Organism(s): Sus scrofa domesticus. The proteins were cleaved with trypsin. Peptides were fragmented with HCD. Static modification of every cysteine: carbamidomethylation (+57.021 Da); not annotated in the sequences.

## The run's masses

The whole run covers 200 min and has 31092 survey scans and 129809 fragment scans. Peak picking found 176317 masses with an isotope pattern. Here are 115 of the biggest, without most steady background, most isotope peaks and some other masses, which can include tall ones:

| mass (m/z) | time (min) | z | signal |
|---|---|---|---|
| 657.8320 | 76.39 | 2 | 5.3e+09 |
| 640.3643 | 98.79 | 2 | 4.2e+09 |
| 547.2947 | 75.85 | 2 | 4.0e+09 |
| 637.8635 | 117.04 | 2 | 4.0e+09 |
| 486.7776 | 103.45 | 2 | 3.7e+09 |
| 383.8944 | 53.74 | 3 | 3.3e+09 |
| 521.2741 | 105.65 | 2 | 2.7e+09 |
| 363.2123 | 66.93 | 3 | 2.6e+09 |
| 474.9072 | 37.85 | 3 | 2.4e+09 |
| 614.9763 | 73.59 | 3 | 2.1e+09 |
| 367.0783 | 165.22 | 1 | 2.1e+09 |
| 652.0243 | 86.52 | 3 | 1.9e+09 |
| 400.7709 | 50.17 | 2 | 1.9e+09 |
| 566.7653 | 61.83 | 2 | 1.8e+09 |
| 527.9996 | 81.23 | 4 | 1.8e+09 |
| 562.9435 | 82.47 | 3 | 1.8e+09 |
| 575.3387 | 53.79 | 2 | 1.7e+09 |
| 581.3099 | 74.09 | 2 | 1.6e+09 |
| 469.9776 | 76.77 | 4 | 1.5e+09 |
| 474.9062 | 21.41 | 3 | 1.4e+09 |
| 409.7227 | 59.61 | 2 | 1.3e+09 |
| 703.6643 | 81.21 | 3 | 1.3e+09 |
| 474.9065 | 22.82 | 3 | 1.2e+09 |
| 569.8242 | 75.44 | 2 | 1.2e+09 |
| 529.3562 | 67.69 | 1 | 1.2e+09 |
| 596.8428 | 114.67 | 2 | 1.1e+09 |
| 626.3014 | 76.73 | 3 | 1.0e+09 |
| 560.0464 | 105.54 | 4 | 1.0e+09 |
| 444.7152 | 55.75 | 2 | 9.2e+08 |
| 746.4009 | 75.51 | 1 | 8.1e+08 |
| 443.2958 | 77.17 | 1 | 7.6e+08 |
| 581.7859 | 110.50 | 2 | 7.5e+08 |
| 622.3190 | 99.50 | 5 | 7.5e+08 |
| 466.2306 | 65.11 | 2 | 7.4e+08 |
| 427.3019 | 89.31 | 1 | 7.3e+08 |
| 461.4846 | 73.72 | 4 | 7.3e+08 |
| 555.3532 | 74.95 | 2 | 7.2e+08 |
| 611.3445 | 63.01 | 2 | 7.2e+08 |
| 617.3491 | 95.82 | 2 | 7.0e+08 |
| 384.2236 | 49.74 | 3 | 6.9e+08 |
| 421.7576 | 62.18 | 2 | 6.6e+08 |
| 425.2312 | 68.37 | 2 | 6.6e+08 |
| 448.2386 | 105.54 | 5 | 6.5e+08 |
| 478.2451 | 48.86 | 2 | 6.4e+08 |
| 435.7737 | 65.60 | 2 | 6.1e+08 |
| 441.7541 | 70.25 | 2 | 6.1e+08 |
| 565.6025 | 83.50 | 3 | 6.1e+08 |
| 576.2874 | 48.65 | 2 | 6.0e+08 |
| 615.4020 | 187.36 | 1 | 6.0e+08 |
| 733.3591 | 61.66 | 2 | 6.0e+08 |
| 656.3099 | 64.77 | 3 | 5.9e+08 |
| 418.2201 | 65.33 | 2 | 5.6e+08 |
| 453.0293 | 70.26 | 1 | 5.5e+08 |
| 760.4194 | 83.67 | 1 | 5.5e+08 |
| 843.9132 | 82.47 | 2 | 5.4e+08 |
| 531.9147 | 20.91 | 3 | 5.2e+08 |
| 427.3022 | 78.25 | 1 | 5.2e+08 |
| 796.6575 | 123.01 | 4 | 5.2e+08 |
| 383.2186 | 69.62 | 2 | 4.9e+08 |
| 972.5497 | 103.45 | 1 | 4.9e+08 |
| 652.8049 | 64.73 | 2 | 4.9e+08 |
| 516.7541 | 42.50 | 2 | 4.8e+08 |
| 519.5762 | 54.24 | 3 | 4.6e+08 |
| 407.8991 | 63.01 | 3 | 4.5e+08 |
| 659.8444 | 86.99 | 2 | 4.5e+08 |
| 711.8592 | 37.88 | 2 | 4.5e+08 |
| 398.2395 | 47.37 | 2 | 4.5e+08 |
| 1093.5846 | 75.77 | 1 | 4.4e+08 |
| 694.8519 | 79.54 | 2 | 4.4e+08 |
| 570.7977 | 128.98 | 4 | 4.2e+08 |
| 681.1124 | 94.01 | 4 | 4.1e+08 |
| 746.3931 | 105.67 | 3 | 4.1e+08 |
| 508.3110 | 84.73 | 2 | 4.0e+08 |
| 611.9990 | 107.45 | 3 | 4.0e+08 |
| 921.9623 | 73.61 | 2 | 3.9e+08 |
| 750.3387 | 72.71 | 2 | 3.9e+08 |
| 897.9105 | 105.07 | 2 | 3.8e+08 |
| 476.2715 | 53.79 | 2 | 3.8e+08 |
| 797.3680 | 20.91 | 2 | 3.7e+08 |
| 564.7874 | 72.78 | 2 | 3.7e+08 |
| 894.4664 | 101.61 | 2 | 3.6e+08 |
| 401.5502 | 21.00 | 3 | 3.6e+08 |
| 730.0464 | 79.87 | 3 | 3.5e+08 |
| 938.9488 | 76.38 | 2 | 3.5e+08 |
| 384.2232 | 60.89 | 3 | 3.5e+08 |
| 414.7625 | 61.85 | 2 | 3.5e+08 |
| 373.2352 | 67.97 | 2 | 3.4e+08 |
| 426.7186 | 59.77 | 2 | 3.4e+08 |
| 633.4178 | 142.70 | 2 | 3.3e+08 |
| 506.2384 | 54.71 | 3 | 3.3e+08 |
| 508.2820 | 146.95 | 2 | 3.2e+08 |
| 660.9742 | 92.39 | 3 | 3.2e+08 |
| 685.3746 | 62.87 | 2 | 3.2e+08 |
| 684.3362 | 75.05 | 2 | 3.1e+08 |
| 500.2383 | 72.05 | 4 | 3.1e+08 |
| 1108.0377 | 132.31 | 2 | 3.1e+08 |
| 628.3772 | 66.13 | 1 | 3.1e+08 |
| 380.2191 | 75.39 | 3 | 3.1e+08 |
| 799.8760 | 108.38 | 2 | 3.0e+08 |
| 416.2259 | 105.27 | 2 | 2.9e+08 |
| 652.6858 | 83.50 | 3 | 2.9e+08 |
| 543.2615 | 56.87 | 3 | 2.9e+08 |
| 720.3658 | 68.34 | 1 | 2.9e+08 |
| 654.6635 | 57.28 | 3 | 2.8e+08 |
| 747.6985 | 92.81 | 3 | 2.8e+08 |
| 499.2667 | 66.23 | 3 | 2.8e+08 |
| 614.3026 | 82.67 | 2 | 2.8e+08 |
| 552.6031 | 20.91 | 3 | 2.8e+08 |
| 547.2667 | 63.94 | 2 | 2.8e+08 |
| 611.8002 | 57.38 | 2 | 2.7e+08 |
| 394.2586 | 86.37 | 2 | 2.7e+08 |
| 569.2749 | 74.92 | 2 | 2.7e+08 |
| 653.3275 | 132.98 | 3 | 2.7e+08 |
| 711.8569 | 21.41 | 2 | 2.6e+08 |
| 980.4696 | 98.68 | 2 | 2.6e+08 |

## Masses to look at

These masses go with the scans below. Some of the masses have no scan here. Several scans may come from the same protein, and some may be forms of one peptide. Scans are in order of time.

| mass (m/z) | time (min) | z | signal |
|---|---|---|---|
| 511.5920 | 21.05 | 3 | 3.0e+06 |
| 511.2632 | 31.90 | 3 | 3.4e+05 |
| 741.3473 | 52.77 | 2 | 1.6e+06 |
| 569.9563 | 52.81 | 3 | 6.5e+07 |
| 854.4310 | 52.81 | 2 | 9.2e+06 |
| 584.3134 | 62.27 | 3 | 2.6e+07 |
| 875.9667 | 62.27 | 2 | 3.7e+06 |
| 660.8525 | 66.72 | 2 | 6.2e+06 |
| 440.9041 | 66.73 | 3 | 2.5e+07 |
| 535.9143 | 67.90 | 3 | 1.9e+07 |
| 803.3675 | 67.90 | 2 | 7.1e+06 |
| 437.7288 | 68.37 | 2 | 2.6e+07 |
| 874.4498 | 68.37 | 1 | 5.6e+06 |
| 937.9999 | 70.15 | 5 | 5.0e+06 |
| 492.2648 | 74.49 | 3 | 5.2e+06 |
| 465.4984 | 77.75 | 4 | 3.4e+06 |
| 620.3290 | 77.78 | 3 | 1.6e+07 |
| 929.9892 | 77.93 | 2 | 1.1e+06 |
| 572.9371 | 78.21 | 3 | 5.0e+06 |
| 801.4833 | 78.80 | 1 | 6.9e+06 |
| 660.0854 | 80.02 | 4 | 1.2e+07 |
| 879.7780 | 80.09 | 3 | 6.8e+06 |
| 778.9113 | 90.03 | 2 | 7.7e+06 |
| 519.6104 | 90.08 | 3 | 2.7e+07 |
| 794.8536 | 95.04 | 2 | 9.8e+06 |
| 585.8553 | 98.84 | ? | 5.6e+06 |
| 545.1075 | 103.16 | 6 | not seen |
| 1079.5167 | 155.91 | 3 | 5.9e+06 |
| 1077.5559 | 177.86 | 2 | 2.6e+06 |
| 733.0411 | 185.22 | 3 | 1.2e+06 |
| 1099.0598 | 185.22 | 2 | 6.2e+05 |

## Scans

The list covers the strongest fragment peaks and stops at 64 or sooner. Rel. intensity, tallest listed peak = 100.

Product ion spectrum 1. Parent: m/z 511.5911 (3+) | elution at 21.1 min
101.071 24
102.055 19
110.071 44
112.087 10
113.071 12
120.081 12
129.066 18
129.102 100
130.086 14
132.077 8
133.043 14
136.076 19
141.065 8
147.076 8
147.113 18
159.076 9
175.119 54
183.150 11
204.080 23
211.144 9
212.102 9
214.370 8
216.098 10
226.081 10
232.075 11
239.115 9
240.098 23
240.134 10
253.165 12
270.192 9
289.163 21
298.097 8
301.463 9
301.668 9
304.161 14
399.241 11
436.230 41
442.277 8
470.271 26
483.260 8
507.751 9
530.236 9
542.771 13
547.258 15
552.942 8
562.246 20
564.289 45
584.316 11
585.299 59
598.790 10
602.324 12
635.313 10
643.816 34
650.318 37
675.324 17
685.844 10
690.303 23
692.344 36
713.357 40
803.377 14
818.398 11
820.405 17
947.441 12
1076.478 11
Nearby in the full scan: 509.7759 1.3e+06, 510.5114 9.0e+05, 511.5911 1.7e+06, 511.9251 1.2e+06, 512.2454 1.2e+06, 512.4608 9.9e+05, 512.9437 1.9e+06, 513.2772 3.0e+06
What each peak is:
| m/z | ion |
|---|---|
| 101.071 | immonium Q |
| 102.055 | immonium E |
| 112.087 | immonium R-NH3 |
| 120.081 | immonium F |
| 175.119 | y1 |
| 253.165 | b2-NH3 |
| 270.192 | b2 |
| 289.163 | y2 |
| 436.230 | y3 |
| 442.277 | a4 |
| 470.271 | b4 |
| 547.258 | y4-NH3 |
| 564.289 | y4 |
| 585.299 | b5 |
| 675.324 | y5-NH3 |
| 692.344 | y5 |
| 713.357 | b6 |
| 803.377 | y6-NH3 |
| 820.405 | y6 |
Match: LREAN(+0.98)QQQQFNR
Estimated probability: 0.95
Close rivals: none found
From: Spectrin alpha chain, non-erythrocytic 1 (A0A480S3X8)

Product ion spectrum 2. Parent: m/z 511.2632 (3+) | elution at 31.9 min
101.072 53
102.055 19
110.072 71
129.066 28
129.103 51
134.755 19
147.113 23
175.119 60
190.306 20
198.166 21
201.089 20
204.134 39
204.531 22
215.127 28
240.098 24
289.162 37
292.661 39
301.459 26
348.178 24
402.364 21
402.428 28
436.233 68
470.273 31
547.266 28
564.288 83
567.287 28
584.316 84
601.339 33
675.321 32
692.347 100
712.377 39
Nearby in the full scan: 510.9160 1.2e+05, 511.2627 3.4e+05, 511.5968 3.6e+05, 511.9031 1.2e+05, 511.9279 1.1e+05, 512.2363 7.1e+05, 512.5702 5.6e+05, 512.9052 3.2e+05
Against scan 1, this peptide measures about 0.98 Da lighter. Recurring here: scan 1's b4, y1, y2, y3, y4 and y5. Moved by the same mass: scan 1's b5 to 584.316, b6 to 712.377.
What each peak is:
| m/z | ion |
|---|---|
| 101.072 | immonium Q |
| 102.055 | immonium E |
| 175.119 | y1 |
| 201.089 | internal-EA |
| 289.162 | y2 |
| 292.661 | b5²⁺ |
| 348.178 | b6-NH3²⁺ |
| 436.233 | y3 |
| 470.273 | b4 |
| 547.266 | y4-NH3 |
| 564.288 | y4 |
| 584.316 | b5 |
| 675.321 | y5-NH3 |
| 692.347 | y5 |
| 712.377 | b6 |
Match: LREANQQQQFNR
Estimated probability: 0.99
Close rivals: none found
From: Spectrin alpha chain, non-erythrocytic 1 (A0A480S3X8)

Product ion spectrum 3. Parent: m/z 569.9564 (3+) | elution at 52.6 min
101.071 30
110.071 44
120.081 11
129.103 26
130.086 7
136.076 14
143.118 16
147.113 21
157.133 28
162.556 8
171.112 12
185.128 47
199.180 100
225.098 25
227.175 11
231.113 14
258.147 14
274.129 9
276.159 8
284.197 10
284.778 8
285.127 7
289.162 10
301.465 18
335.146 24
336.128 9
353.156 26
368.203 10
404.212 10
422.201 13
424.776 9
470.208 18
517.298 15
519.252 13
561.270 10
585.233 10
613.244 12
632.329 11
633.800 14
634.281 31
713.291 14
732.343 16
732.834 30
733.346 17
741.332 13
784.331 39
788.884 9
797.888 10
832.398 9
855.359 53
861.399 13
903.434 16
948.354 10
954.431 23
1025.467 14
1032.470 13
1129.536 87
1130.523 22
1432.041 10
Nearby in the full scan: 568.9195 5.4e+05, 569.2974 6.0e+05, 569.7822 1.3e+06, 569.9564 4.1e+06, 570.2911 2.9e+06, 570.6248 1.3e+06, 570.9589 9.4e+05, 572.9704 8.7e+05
What each peak is:
| m/z | ion |
|---|---|
| 101.071 | immonium Q |
| 110.071 | immonium H |
| 129.103 | y1-H2O |
| 130.086 | y1-NH3 |
| 147.113 | y1 |
| 199.180 | a2 |
| 227.175 | b2 |
| 258.147 | y2-H2O |
| 276.159 | y2 |
| 335.146 | internal-QSH-H2O |
| 353.156 | internal-QSH |
| 404.212 | y3 |
| 517.298 | y4 |
| 613.244 | internal-PEAAED |
| 632.329 | y5 |
| 633.800 | y11²⁺ |
| 732.343 | y13-H2O²⁺ |
| 732.834 | y13-NH3²⁺ |
| 788.884 | y14-H2O²⁺ |
| 797.888 | y14²⁺ |
| 832.398 | y7 |
| 903.434 | y8 |
| 1032.470 | y9 |
| 1129.536 | y10 |
Match: LIQSHPEAAEDLQEK
Estimated probability: 0.99
Close rivals: none found
From: Spectrin alpha chain, non-erythrocytic 1 (A0A480S3X8)

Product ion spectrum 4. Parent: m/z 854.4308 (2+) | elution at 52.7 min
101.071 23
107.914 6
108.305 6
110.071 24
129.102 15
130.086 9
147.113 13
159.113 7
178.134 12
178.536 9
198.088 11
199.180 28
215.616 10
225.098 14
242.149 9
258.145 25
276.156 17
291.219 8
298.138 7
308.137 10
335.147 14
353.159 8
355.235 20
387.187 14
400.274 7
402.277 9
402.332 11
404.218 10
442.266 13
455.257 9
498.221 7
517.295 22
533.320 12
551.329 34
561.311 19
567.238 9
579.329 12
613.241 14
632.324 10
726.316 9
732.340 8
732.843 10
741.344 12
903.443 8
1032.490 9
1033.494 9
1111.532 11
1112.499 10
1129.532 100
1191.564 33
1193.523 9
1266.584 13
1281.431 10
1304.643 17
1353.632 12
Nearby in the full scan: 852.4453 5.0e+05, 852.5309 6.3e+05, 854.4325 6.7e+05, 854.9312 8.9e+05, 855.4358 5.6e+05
Same neutral mass as scan 3, in a different charge state and at about the same time. Shared peaks include scan 3's y1, y2, y3, y4, y5, y8, y9 and y10.
What each peak is:
| m/z | ion |
|---|---|
| 101.071 | immonium Q |
| 110.071 | immonium H |
| 129.102 | y1-H2O |
| 130.086 | y1-NH3 |
| 147.113 | y1 |
| 199.180 | a2 |
| 225.098 | internal-SH |
| 242.149 | internal-IQ |
| 258.145 | y2-H2O |
| 276.156 | y2 |
| 298.138 | internal-PEA |
| 335.147 | internal-QSH-H2O |
| 353.159 | internal-QSH |
| 355.235 | b3 |
| 387.187 | y3-NH3 |
| 404.218 | y3 |
| 442.266 | b4 |
| 498.221 | internal-PEAAE |
| 517.295 | y4 |
| 551.329 | a5 |
| 561.311 | b5-H2O |
| 579.329 | b5 |
| 632.324 | y5 |
| 732.340 | y13-H2O²⁺ |
| 732.843 | y13-NH3²⁺ |
| 741.344 | y13²⁺ |
| 903.443 | y8 |
| 1032.490 | y9 |
| 1033.494 | y9 isotope |
| 1111.532 | y10-H2O |
| 1112.499 | y10-NH3 |
| 1129.532 | y10 |
| 1191.564 | b11 |
| 1266.584 | y11 |
| 1304.643 | b12 |
| 1353.632 | y12 |
Match: LIQSHPEAAEDLQEK
Estimated probability: 0.99
Close rivals: none found
From: Spectrin alpha chain, non-erythrocytic 1 (A0A480S3X8)

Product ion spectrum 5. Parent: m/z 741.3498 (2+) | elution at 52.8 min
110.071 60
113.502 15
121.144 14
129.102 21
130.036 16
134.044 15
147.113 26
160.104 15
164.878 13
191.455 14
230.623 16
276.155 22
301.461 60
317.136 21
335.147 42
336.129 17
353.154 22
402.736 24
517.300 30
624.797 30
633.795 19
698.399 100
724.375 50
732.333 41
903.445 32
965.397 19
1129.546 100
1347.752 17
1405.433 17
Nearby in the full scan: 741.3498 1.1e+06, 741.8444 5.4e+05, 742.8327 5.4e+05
Relative to scan 4, the neutral mass is about 226.16 Da lighter. The two peak together, so the shorter may have broken off the longer in the ion source. The peaks in common include that scan's y1, y2, y4, y8 and y10. Shifted by that mass: scan 4's b11 to 965.397 (b9 here).
What each peak is:
| m/z | ion |
|---|---|
| 110.071 | immonium H |
| 129.102 | y1-H2O |
| 147.113 | y1 |
| 276.155 | y2 |
| 317.136 | b6-NH3²⁺ |
| 335.147 | b3-H2O |
| 336.129 | b3-NH3 |
| 353.154 | b3 |
| 517.300 | y4 |
| 624.797 | y11-H2O²⁺ |
| 633.795 | y11²⁺ |
| 732.333 | precursor-H2O²⁺ |
| 903.445 | y8 |
| 965.397 | b9 |
| 1129.546 | y10 |
Match: QSHPEAAEDLQEK
Estimated probability: 0.99
Close rivals: none found
From: Spectrin alpha chain, non-erythrocytic 1 (A0A480S3X8)

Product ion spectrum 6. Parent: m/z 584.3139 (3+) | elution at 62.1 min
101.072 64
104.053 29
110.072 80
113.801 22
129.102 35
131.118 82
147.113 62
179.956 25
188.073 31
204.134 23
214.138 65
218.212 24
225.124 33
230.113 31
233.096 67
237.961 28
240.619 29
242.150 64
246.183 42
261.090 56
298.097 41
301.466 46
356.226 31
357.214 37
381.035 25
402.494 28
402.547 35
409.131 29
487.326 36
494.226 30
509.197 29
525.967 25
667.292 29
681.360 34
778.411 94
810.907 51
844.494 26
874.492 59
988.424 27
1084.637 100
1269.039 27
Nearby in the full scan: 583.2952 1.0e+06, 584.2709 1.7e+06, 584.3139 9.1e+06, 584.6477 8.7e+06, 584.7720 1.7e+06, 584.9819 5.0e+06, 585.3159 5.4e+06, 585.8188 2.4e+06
What each peak is:
| m/z | ion |
|---|---|
| 101.072 | immonium Q |
| 110.072 | immonium H |
| 129.102 | y1-H2O |
| 147.113 | y1 |
| 225.124 | b2-NH3 |
| 242.150 | b2 |
| 246.183 | y2 |
| 357.214 | y3-NH3 |
| 487.326 | y4 |
| 667.292 | b5 |
| 810.907 | y14-NH3²⁺ |
| 874.492 | y8 |
| 1084.637 | y10 |
Match: LQQCHPLSATQIQVK
Estimated probability: 0.90
Close rivals: none found
From: Spectrin alpha chain, non-erythrocytic 1 (A0A480S3X8)

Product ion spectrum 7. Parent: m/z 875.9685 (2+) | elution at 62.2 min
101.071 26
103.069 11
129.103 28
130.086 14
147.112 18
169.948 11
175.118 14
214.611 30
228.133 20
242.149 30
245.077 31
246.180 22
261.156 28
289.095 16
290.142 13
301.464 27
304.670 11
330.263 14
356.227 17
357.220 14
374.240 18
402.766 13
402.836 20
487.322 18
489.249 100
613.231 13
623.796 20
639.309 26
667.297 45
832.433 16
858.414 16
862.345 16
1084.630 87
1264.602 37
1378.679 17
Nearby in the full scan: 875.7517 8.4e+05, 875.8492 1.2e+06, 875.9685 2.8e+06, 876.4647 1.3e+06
Same neutral mass as scan 6, at another charge and at about the same time. The peaks in common include that scan's b2, b5, y1, y2, y4 and y10.
What each peak is:
| m/z | ion |
|---|---|
| 101.071 | immonium Q |
| 129.103 | y1-H2O |
| 130.086 | y1-NH3 |
| 147.112 | y1 |
| 242.149 | b2 |
| 246.180 | y2 |
| 356.227 | y3-H2O |
| 374.240 | y3 |
| 487.322 | y4 |
| 623.796 | b11-H2O²⁺ |
| 667.297 | b5 |
| 1084.630 | y10 |
| 1264.602 | b11 |
Match: LQQCHPLSATQIQVK
Estimated probability: 0.90
Close rivals: none found
From: Spectrin alpha chain, non-erythrocytic 1 (A0A480S3X8)

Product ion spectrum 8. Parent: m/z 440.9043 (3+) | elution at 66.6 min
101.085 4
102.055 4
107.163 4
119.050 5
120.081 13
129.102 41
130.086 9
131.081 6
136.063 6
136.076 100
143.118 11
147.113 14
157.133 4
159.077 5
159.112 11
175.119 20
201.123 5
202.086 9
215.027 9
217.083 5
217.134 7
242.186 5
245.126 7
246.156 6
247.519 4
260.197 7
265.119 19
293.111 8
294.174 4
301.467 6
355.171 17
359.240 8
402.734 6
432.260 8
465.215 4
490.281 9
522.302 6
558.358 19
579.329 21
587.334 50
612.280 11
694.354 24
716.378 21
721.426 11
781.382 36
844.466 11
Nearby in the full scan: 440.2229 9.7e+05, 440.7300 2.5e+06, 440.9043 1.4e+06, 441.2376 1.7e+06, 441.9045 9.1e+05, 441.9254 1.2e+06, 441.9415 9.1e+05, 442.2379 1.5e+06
What each peak is:
| m/z | ion |
|---|---|
| 102.055 | immonium E |
| 136.076 | immonium Y |
| 175.119 | y1 |
| 242.186 | internal-LK |
| 246.156 | y2 |
| 265.119 | a2 |
| 293.111 | b2 |
| 294.174 | y5²⁺ |
| 359.240 | y3 |
| 490.281 | y4 |
| 579.329 | y10²⁺ |
| 587.334 | y5 |
| 716.378 | y6 |
| 844.466 | y7 |
Match: YEALKEPMIAR
Estimated probability: 0.99
Close rivals: none found
From: Spectrin alpha chain, non-erythrocytic 1 (A0A480S3X8)

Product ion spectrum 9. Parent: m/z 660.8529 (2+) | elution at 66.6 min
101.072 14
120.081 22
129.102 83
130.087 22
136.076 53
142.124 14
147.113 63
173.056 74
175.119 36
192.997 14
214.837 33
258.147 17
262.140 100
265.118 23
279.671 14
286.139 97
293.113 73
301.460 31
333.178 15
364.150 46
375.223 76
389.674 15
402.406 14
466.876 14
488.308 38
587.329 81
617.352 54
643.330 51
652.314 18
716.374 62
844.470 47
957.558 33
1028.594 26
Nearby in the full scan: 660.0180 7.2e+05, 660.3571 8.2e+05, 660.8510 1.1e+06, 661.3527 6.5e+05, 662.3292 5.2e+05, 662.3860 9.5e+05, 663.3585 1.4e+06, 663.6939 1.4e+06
The same neutral mass as scan 8, in a different charge state and at about the same time. Recurring here: that scan's b2, y1, y5, y6 and y7.
What each peak is:
| m/z | ion |
|---|---|
| 136.076 | immonium Y |
| 175.119 | y1 |
| 265.118 | a2 |
| 293.113 | b2 |
| 364.150 | b3 |
| 587.329 | y5 |
| 716.374 | y6 |
| 844.470 | y7 |
| 957.558 | y8 |
| 1028.594 | y9 |
Match: YEALKEPMIAR
Estimated probability: 0.99
Close rivals: none found
From: Spectrin alpha chain, non-erythrocytic 1 (A0A480S3X8)

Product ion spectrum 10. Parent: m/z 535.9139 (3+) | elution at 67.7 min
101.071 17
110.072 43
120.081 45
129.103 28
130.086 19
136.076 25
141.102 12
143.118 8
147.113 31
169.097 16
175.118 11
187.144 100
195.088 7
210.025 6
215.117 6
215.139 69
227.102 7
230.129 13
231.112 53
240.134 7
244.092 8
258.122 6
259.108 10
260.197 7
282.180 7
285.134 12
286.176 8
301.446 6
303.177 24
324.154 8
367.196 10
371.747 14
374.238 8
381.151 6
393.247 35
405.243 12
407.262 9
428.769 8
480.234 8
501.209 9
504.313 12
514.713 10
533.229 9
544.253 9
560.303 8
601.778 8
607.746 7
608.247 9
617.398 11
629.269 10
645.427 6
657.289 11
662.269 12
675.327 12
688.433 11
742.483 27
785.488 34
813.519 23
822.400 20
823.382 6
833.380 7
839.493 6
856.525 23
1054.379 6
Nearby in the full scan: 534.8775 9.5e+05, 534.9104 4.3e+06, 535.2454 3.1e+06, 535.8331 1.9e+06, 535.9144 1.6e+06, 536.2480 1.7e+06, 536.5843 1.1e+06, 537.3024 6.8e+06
What each peak is:
| m/z | ion |
|---|---|
| 101.071 | a1 |
| 110.072 | immonium H |
| 120.081 | immonium F |
| 129.103 | y1-H2O |
| 130.086 | y1-NH3 |
| 147.113 | y1 |
| 244.092 | internal-DAG |
| 258.122 | b2-H2O |
| 259.108 | b2-NH3 |
| 260.197 | y2 |
| 374.238 | y3 |
| 381.151 | internal-DAGH |
| 480.234 | y8²⁺ |
| 501.209 | b4-H2O |
| 514.713 | b9-H2O²⁺ |
| 544.253 | y10²⁺ |
| 560.303 | y5 |
| 601.778 | y11²⁺ |
| 607.746 | b11-H2O²⁺ |
| 608.247 | b11-NH3²⁺ |
| 629.269 | b6-H2O |
| 657.289 | y12-NH3²⁺ |
| 675.327 | y6 |
| 822.400 | y7 |
Match: QFQDAGHFDADNIK
Estimated probability: 0.99
Close rivals: none found
From: Spectrin alpha chain, non-erythrocytic 1 (A0A480S3X8)

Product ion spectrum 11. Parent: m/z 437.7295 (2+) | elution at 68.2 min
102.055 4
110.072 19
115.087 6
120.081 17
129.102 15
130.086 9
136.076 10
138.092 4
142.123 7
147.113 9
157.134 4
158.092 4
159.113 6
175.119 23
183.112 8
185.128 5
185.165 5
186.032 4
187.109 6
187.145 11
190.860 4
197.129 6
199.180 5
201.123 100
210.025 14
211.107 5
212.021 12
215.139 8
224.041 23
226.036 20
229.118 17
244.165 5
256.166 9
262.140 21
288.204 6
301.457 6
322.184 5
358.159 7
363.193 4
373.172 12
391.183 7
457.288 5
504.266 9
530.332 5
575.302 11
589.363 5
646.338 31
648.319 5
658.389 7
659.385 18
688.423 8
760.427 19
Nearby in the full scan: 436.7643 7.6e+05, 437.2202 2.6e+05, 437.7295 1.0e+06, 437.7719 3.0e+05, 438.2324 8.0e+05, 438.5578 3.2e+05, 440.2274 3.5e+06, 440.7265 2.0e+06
What each peak is:
| m/z | ion |
|---|---|
| 102.055 | immonium E |
| 129.102 | y1-H2O |
| 130.086 | y1-NH3 |
| 147.113 | y1 |
| 201.123 | a2 |
| 211.107 | b2-H2O |
| 229.118 | b2 |
| 256.166 | internal-LAA |
| 262.140 | y2 |
| 358.159 | internal-LED |
| 373.172 | y3-H2O |
| 391.183 | y3 |
| 504.266 | y4 |
| 575.302 | y5 |
| 646.338 | y6 |
Match: DLAALEDK
Estimated probability: 0.99
Close rivals: none found
From: Spectrin alpha chain, non-erythrocytic 1 (A0A480S3X8)

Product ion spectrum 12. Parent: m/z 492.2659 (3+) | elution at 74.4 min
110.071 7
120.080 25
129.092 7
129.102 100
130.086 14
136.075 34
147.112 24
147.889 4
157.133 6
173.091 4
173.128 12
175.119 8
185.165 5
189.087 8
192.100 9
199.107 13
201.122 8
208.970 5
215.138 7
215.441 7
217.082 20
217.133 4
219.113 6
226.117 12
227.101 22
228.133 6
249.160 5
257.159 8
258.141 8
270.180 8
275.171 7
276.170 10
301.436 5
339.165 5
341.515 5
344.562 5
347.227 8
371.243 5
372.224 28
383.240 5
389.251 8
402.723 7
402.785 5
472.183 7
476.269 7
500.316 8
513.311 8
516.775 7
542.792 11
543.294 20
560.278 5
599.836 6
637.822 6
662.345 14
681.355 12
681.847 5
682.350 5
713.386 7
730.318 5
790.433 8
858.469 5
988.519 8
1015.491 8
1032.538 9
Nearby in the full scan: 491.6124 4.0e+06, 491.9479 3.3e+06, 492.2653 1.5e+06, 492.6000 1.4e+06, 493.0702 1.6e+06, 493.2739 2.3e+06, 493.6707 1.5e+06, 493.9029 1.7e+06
What each peak is:
| m/z | ion |
|---|---|
| 129.102 | y1-H2O |
| 130.086 | y1-NH3 |
| 147.112 | y1 |
| 173.128 | a2 |
| 201.122 | b2 |
| 347.227 | y3 |
| 476.269 | y4 |
| 516.775 | y8²⁺ |
| 662.345 | y5 |
| 681.355 | y11²⁺ |
| 790.433 | y6 |
| 1032.538 | y8 |
Match: LSELNQKWESLK
Estimated probability: 0.99
Close rivals: none found
From: Spectrin alpha chain, non-erythrocytic 1 (A0A480S3X8)

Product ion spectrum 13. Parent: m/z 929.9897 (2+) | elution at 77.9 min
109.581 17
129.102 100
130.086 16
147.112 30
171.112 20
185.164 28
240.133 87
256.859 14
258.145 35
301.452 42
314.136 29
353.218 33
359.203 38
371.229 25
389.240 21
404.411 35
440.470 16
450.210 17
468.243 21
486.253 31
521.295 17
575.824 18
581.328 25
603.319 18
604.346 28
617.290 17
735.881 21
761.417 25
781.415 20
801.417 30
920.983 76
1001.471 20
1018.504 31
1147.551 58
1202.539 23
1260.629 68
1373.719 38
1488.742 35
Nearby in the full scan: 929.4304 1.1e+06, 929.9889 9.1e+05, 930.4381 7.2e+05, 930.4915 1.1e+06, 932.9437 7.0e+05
What each peak is:
| m/z | ion |
|---|---|
| 129.102 | y1-H2O |
| 130.086 | y1-NH3 |
| 147.112 | y1 |
| 240.133 | b2-H2O |
| 258.145 | b2 |
| 353.218 | b3-H2O |
| 371.229 | b3 |
| 389.240 | y3 |
| 468.243 | b4-H2O |
| 486.253 | b4 |
| 581.328 | b5-H2O |
| 735.881 | b12²⁺ |
| 761.417 | y6 |
| 801.417 | y13²⁺ |
| 920.983 | precursor-H2O²⁺ |
| 1001.471 | y8-NH3 |
| 1018.504 | y8 |
| 1147.551 | y9 |
| 1260.629 | y10 |
| 1373.719 | y11 |
| 1488.742 | y12 |
Match: EKLDILEQERTDLEK
Estimated probability: 0.99
Close rivals: none found
From: Spectrin alpha chain, non-erythrocytic 1 (A0A480S3X8)

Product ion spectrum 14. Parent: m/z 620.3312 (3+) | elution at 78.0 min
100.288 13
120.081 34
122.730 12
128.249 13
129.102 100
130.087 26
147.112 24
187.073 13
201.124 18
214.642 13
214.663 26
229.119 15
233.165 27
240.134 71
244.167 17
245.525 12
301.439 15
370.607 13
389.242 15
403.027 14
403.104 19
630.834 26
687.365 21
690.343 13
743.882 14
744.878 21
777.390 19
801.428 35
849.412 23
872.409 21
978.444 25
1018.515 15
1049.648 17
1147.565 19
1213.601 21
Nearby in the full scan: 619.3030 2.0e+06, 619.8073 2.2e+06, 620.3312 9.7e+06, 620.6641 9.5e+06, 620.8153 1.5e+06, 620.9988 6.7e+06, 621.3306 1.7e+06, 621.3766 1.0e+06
The same neutral mass as scan 13, at another charge and at about the same time. Recurring here: scan 13's y1, y3, y8, y9 and y13²⁺.
What each peak is:
| m/z | ion |
|---|---|
| 129.102 | y1-H2O |
| 130.087 | y1-NH3 |
| 147.112 | y1 |
| 240.134 | b2-H2O |
| 389.242 | y3 |
| 630.834 | y10²⁺ |
| 687.365 | y11²⁺ |
| 744.878 | y12²⁺ |
| 801.428 | y13²⁺ |
| 1018.515 | y8 |
| 1147.565 | y9 |
Match: EKLDILEQERTDLEK
Estimated probability: 0.99
Close rivals: none found
From: Spectrin alpha chain, non-erythrocytic 1 (A0A480S3X8)

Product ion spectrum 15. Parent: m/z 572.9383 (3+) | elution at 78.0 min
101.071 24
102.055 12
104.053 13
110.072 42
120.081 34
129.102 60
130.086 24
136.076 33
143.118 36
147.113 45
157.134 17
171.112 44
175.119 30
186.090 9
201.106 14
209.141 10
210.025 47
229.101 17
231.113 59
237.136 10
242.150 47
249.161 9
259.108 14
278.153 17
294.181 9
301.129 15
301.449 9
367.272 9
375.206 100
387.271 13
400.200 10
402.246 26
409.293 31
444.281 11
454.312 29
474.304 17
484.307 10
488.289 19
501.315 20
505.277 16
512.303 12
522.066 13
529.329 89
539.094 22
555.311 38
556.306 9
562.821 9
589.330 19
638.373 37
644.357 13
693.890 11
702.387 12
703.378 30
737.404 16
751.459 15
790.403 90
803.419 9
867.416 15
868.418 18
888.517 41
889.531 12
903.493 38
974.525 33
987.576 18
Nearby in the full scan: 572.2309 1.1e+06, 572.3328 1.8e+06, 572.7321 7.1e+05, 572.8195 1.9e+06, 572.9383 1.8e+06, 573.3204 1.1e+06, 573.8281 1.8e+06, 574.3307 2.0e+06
What each peak is:
| m/z | ion |
|---|---|
| 101.071 | immonium Q |
| 110.072 | immonium H |
| 120.081 | immonium F |
| 129.102 | y1-H2O |
| 130.086 | y1-NH3 |
| 147.113 | y1 |
| 231.113 | a2 |
| 259.108 | b2 |
| 803.419 | y7 |
Match: (-17.03)-QFQDAGHFDADNIKK
Estimated probability: 0.60
Close rivals: none found
From: Spectrin alpha chain, non-erythrocytic 1 (A0A480S3X8), if the peptide is right

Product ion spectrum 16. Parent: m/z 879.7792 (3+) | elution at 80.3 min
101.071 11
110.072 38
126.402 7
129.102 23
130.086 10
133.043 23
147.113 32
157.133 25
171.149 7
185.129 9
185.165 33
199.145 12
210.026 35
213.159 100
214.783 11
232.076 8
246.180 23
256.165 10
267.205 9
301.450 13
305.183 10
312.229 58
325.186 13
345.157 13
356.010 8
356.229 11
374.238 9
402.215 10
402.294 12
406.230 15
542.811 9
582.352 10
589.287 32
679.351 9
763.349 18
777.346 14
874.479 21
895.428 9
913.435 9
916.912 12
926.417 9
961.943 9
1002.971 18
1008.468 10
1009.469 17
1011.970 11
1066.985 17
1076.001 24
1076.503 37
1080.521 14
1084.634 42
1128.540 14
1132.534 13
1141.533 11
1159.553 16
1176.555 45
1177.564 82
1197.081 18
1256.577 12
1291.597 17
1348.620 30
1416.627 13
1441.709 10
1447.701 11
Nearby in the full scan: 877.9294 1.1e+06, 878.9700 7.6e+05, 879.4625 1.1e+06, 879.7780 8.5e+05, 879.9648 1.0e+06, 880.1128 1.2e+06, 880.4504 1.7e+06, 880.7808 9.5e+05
Compared with scan 7, the neutral mass is about 886.39 Da heavier. Shared peaks include that scan's y1, y2, y3 and y10. Shifted by that mass: that scan's b2 to 1128.540 (b10 here).
What each peak is:
| m/z | ion |
|---|---|
| 101.071 | immonium Q |
| 110.072 | immonium H |
| 129.102 | y1-H2O |
| 130.086 | y1-NH3 |
| 133.043 | immonium C(cam) |
| 147.113 | y1 |
| 157.133 | a2 |
| 185.129 | b2 |
| 246.180 | y2 |
| 345.157 | b3 |
| 356.229 | y3-H2O |
| 374.238 | y3 |
| 542.811 | y10²⁺ |
| 777.346 | b13²⁺ |
| 1002.971 | b18-H2O²⁺ |
| 1011.970 | b18²⁺ |
| 1066.985 | b19-H2O²⁺ |
| 1076.001 | b19²⁺ |
| 1076.503 | b19²⁺ isotope |
| 1084.634 | y10 |
| 1128.540 | b10 |
| 1132.534 | b20²⁺ |
| 1416.627 | b12 |
Match: ALCAEADRLQQCHPLSATQIQVK
Estimated probability: 0.90
Close rivals: none found
From: Spectrin alpha chain, non-erythrocytic 1 (A0A480S3X8)

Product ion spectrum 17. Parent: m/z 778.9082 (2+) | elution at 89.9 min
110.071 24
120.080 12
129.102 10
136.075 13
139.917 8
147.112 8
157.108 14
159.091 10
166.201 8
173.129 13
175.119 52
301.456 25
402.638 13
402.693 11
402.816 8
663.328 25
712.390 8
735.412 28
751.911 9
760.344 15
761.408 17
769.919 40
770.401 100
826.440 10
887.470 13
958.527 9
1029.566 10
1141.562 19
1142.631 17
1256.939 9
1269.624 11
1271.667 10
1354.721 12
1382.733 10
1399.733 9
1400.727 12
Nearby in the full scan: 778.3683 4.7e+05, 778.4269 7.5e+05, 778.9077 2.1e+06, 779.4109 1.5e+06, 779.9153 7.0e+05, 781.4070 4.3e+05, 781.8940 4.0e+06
What each peak is:
| m/z | ion |
|---|---|
| 157.108 | y1-H2O |
| 159.091 | immonium W |
| 175.119 | y1 |
| 712.390 | b6 |
| 769.919 | precursor-H2O²⁺ |
| 770.401 | precursor-NH3²⁺ |
| 826.440 | b7 |
| 1029.566 | y8 |
| 1141.562 | b9 |
| 1142.631 | y9 |
| 1269.624 | b10 |
| 1271.667 | y10 |
| 1382.733 | b11 |
| 1400.727 | y11 |
Match: REELIANWEQIR
Estimated probability: 0.90
Close rivals: none found
From: Spectrin alpha chain, non-erythrocytic 1 (A0A480S3X8)

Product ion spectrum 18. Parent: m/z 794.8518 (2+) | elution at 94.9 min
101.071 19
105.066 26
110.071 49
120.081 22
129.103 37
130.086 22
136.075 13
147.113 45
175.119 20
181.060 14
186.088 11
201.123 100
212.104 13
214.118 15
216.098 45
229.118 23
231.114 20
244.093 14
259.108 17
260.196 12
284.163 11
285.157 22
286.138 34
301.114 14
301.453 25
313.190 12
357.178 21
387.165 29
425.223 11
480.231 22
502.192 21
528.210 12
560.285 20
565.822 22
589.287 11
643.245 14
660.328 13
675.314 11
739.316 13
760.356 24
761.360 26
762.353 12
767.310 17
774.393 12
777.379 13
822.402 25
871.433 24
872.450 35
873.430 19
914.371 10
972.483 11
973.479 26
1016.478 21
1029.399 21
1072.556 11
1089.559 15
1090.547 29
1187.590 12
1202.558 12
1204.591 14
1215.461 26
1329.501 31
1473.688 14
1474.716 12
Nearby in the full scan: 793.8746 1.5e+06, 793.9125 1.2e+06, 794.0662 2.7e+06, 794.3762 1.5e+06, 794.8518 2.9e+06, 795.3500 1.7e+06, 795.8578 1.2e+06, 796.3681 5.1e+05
Relative to scan 10, the neutral mass is about 17.03 Da lighter. Recurring here: that scan's y1, y2, y7 and y8²⁺.
What each peak is:
| m/z | ion |
|---|---|
| 101.071 | immonium Q |
| 110.071 | immonium H |
| 120.081 | immonium F |
| 129.103 | y1-H2O |
| 130.086 | y1-NH3 |
| 147.113 | y1 |
| 231.114 | a2 |
| 244.093 | internal-DAG |
| 259.108 | b2 |
| 260.196 | y2 |
| 301.114 | internal-ADN |
| 387.165 | b3 |
| 480.231 | y8²⁺ |
| 502.192 | b4 |
| 739.316 | a7 |
| 767.310 | b7 |
| 822.402 | y7 |
| 914.371 | b8 |
| 1016.478 | y9 |
| 1029.399 | b9 |
| 1202.558 | y11 |
| 1215.461 | b11 |
| 1329.501 | b12 |
Match: (-17.03)-QFQDAGHFDADNIK
Estimated probability: 0.99
Close rivals: none found
From: Spectrin alpha chain, non-erythrocytic 1 (A0A480S3X8)

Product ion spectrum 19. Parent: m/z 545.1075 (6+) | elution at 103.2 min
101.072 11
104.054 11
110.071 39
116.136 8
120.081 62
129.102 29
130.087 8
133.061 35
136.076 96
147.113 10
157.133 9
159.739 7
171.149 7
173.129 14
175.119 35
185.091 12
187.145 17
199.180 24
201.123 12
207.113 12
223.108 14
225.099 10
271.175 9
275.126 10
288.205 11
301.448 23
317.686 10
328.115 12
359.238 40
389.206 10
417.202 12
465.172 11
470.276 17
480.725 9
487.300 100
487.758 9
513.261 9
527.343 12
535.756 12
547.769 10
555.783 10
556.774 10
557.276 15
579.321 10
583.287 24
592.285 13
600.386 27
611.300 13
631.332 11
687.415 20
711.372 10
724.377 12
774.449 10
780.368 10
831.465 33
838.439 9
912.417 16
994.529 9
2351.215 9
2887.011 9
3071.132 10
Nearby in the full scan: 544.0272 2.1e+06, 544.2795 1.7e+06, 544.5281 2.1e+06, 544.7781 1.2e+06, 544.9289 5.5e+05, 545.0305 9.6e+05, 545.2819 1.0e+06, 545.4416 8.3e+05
What each peak is:
| m/z | ion |
|---|---|
| 101.072 | immonium Q |
| 104.054 | immonium M |
| 110.071 | immonium H |
| 136.076 | immonium Y |
| 173.129 | internal-LS-CO |
| 175.119 | y1 |
| 201.123 | internal-LS |
| 271.175 | y2-NH3 |
| 288.205 | y2 |
| 359.238 | y3 |
| 470.276 | y4-NH3 |
| 487.300 | y4 |
| 513.261 | b14³⁺ |
| 592.285 | b11-NH3²⁺ |
| 600.386 | y5 |
| 687.415 | y6 |
| 774.449 | y7 |
| 831.465 | y8 |
| 994.529 | y9 |
Match: DEDSAEALLKKHEALM(+15.99)SDLSAYGSSIQALR selected as M+1
Estimated probability: 0.80
Close rivals: DEDSAEALLKKH(+15.99)EALMSDLSAYGSSIQALR selected as M+1 - 0.10
From: Spectrin alpha chain, non-erythrocytic 1 (A0A480S3X8)

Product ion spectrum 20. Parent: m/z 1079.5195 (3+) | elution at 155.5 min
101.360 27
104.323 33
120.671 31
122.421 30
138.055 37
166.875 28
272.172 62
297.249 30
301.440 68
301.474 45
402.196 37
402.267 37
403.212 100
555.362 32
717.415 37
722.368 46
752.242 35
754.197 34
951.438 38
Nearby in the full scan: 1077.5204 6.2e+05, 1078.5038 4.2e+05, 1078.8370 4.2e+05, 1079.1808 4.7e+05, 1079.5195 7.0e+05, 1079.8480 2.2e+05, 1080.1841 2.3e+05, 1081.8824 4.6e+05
What each peak is:
| m/z | ion |
|---|---|
| 272.172 | y2 |
| 403.212 | y3 |
| 722.368 | y6 |
Match: VAEDLESEGLMAEEVQAVQQQEVYGVMPR selected as M+2
Estimated probability: 0.55
Close rivals: none found
From: Spectrin alpha chain, non-erythrocytic 1 (A0A480S3X8), if the peptide is right

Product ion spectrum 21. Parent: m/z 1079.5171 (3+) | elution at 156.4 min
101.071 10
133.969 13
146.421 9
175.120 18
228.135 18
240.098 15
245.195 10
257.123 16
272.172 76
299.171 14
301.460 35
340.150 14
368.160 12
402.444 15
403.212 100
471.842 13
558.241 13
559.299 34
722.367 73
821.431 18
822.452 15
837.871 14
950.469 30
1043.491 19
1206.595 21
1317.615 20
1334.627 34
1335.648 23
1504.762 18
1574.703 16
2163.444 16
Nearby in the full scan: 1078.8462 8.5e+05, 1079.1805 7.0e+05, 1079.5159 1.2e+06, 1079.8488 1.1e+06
What each peak is:
| m/z | ion |
|---|---|
| 101.071 | immonium Q |
| 175.120 | y1 |
| 228.135 | internal-VQ |
| 257.123 | internal-QQ |
| 272.172 | y2 |
| 299.171 | internal-VQA |
| 403.212 | y3 |
| 559.299 | y5 |
| 722.367 | y6 |
| 821.431 | y7 |
| 950.469 | y8 |
| 1043.491 | b10 |
| 1206.595 | y10 |
| 1317.615 | y11-NH3 |
| 1504.762 | y13 |
Match: VAEDLESEGLMAEEVQAVQQQEVYGVMPR selected as M+2
Estimated probability: 0.90
Close rivals: none found
From: Spectrin alpha chain, non-erythrocytic 1 (A0A480S3X8)

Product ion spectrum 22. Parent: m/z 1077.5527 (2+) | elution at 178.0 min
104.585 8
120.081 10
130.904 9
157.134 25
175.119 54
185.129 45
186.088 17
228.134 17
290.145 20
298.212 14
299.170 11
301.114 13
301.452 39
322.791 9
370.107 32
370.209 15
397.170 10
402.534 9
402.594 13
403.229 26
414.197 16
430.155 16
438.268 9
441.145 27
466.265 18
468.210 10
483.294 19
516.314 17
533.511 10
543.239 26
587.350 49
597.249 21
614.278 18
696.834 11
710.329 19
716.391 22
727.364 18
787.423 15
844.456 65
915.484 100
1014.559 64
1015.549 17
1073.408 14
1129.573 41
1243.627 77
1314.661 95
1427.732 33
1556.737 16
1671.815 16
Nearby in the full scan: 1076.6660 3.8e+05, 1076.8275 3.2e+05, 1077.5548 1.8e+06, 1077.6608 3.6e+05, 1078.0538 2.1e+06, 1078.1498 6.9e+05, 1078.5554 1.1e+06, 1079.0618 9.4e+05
What each peak is:
| m/z | ion |
|---|---|
| 157.134 | a2 |
| 175.119 | y1 |
| 185.129 | b2 |
| 186.088 | internal-NA |
| 228.134 | internal-IN |
| 290.145 | y2 |
| 298.212 | b3 |
| 299.170 | internal-INA |
| 301.114 | internal-NAD |
| 403.229 | y3 |
| 414.197 | internal-INAD |
| 430.155 | internal-NADE |
| 466.265 | b5-NH3 |
| 483.294 | b5 |
| 516.314 | y4 |
| 587.350 | y5 |
| 710.329 | b7-NH3 |
| 716.391 | y6 |
| 727.364 | b7 |
| 787.423 | y7 |
| 844.456 | y8 |
| 915.484 | y9 |
| 1014.559 | y10 |
| 1129.573 | y11 |
| 1243.627 | y12 |
| 1314.661 | y13 |
| 1427.732 | y14 |
| 1671.815 | y16 |
Match: ALINADELANDVAGAEALLDR
Estimated probability: 0.99
Close rivals: none found
From: Spectrin alpha chain, non-erythrocytic 1 (A0A480S3X8)

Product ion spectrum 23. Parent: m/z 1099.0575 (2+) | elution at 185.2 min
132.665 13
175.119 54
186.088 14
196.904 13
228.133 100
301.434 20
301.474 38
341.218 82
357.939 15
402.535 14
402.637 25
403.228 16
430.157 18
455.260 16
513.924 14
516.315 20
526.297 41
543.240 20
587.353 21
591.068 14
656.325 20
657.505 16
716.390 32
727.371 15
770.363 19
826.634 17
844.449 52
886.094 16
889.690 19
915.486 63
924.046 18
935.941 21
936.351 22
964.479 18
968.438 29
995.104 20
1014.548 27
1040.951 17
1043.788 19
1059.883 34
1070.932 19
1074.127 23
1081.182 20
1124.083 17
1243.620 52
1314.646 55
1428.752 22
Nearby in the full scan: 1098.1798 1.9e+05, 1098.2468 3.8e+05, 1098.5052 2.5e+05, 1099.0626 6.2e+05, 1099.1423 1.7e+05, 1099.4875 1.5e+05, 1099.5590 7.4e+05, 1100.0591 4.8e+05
Against scan 22, this peptide measures about 43.01 Da heavier. The peaks in common include scan 22's y4, y5, y6, y8, y9, y10, y12 and y13. Moved by the same mass: that scan's b2 to 228.133, b3 to 341.218, b5 to 526.297, b7 to 770.363.
What each peak is:
| m/z | ion |
|---|---|
| 175.119 | y1 |
| 186.088 | internal-NA |
| 228.133 | b2 |
| 341.218 | b3 |
| 403.228 | y3 |
| 430.157 | internal-NADE |
| 455.260 | b4 |
| 516.315 | y4 |
| 526.297 | b5 |
| 587.353 | y5 |
| 716.390 | y6 |
| 770.363 | b7 |
| 844.449 | y8 |
| 915.486 | y9 |
| 1014.548 | y10 |
| 1243.620 | y12 |
| 1314.646 | y13 |
Match: (+43.01)-ALINADELANDVAGAEALLDR
Estimated probability: 0.90
Close rivals: none found
From: Spectrin alpha chain, non-erythrocytic 1 (A0A480S3X8)

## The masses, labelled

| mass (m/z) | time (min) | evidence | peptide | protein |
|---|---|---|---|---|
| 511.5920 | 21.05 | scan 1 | LREAN(+0.98)QQQQFNR | Spectrin alpha chain, non-erythrocytic 1 (A0A480S3X8) |
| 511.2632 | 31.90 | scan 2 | LREANQQQQFNR | Spectrin alpha chain, non-erythrocytic 1 (A0A480S3X8) |
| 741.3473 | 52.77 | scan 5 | QSHPEAAEDLQEK | Spectrin alpha chain, non-erythrocytic 1 (A0A480S3X8) |
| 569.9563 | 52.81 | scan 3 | LIQSHPEAAEDLQEK | Spectrin alpha chain, non-erythrocytic 1 (A0A480S3X8) |
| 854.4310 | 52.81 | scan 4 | LIQSHPEAAEDLQEK | Spectrin alpha chain, non-erythrocytic 1 (A0A480S3X8) |
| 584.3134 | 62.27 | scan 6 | LQQCHPLSATQIQVK | Spectrin alpha chain, non-erythrocytic 1 (A0A480S3X8) |
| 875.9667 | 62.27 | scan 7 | LQQCHPLSATQIQVK | Spectrin alpha chain, non-erythrocytic 1 (A0A480S3X8) |
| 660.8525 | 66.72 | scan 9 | YEALKEPMIAR | Spectrin alpha chain, non-erythrocytic 1 (A0A480S3X8) |
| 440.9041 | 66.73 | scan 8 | YEALKEPMIAR | Spectrin alpha chain, non-erythrocytic 1 (A0A480S3X8) |
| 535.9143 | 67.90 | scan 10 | QFQDAGHFDADNIK | Spectrin alpha chain, non-erythrocytic 1 (A0A480S3X8) |
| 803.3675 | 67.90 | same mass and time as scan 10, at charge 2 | QFQDAGHFDADNIK | Spectrin alpha chain, non-erythrocytic 1 (A0A480S3X8) |
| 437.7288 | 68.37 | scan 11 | DLAALEDK | Spectrin alpha chain, non-erythrocytic 1 (A0A480S3X8) |
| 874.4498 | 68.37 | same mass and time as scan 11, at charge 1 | DLAALEDK | Spectrin alpha chain, non-erythrocytic 1 (A0A480S3X8) |
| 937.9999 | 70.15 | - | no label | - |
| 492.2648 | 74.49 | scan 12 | LSELNQKWESLK | Spectrin alpha chain, non-erythrocytic 1 (A0A480S3X8) |
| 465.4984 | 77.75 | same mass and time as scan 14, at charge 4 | EKLDILEQERTDLEK | Spectrin alpha chain, non-erythrocytic 1 (A0A480S3X8) |
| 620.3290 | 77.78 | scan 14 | EKLDILEQERTDLEK | Spectrin alpha chain, non-erythrocytic 1 (A0A480S3X8) |
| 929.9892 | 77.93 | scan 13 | EKLDILEQERTDLEK | Spectrin alpha chain, non-erythrocytic 1 (A0A480S3X8) |
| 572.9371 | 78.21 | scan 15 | (-17.03)-QFQDAGHFDADNIKK (uncertain) | Spectrin alpha chain, non-erythrocytic 1 (A0A480S3X8), if the peptide is right |
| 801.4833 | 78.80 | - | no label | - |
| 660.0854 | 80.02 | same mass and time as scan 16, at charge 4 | ALCAEADRLQQCHPLSATQIQVK | Spectrin alpha chain, non-erythrocytic 1 (A0A480S3X8) |
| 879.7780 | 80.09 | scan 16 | ALCAEADRLQQCHPLSATQIQVK | Spectrin alpha chain, non-erythrocytic 1 (A0A480S3X8) |
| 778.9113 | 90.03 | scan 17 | REELIANWEQIR | Spectrin alpha chain, non-erythrocytic 1 (A0A480S3X8) |
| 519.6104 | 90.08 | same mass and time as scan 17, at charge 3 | REELIANWEQIR | Spectrin alpha chain, non-erythrocytic 1 (A0A480S3X8) |
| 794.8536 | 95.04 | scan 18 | (-17.03)-QFQDAGHFDADNIK | Spectrin alpha chain, non-erythrocytic 1 (A0A480S3X8) |
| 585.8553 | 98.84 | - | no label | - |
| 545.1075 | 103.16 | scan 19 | DEDSAEALLKKHEALM(+15.99)SDLSAYGSSIQALR selected as M+1 (site uncertain) | Spectrin alpha chain, non-erythrocytic 1 (A0A480S3X8) |
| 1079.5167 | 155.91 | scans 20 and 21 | VAEDLESEGLMAEEVQAVQQQEVYGVMPR selected as M+2 | Spectrin alpha chain, non-erythrocytic 1 (A0A480S3X8) |
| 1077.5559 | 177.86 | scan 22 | ALINADELANDVAGAEALLDR | Spectrin alpha chain, non-erythrocytic 1 (A0A480S3X8) |
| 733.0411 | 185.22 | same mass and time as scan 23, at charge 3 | (+43.01)-ALINADELANDVAGAEALLDR | Spectrin alpha chain, non-erythrocytic 1 (A0A480S3X8) |
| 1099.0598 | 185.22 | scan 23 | (+43.01)-ALINADELANDVAGAEALLDR | Spectrin alpha chain, non-erythrocytic 1 (A0A480S3X8) |

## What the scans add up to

- Scans 1, 2, 3, 4, 5, 6, 7, 8, 9, 10, 11, 12, 13, 14, 16, 17, 18, 19, 21, 22 and 23: 14 peptides of Spectrin alpha chain, non-erythrocytic 1 (A0A480S3X8). These scans cover residues 303-310, 313-347, 382-402, 674-685, 743-756, 766-776, 865-876, 921-950, 1133-1161, 1279-1293 and 1398-1412 of its 2457 residues. Scans 15 and 20 may belong here too.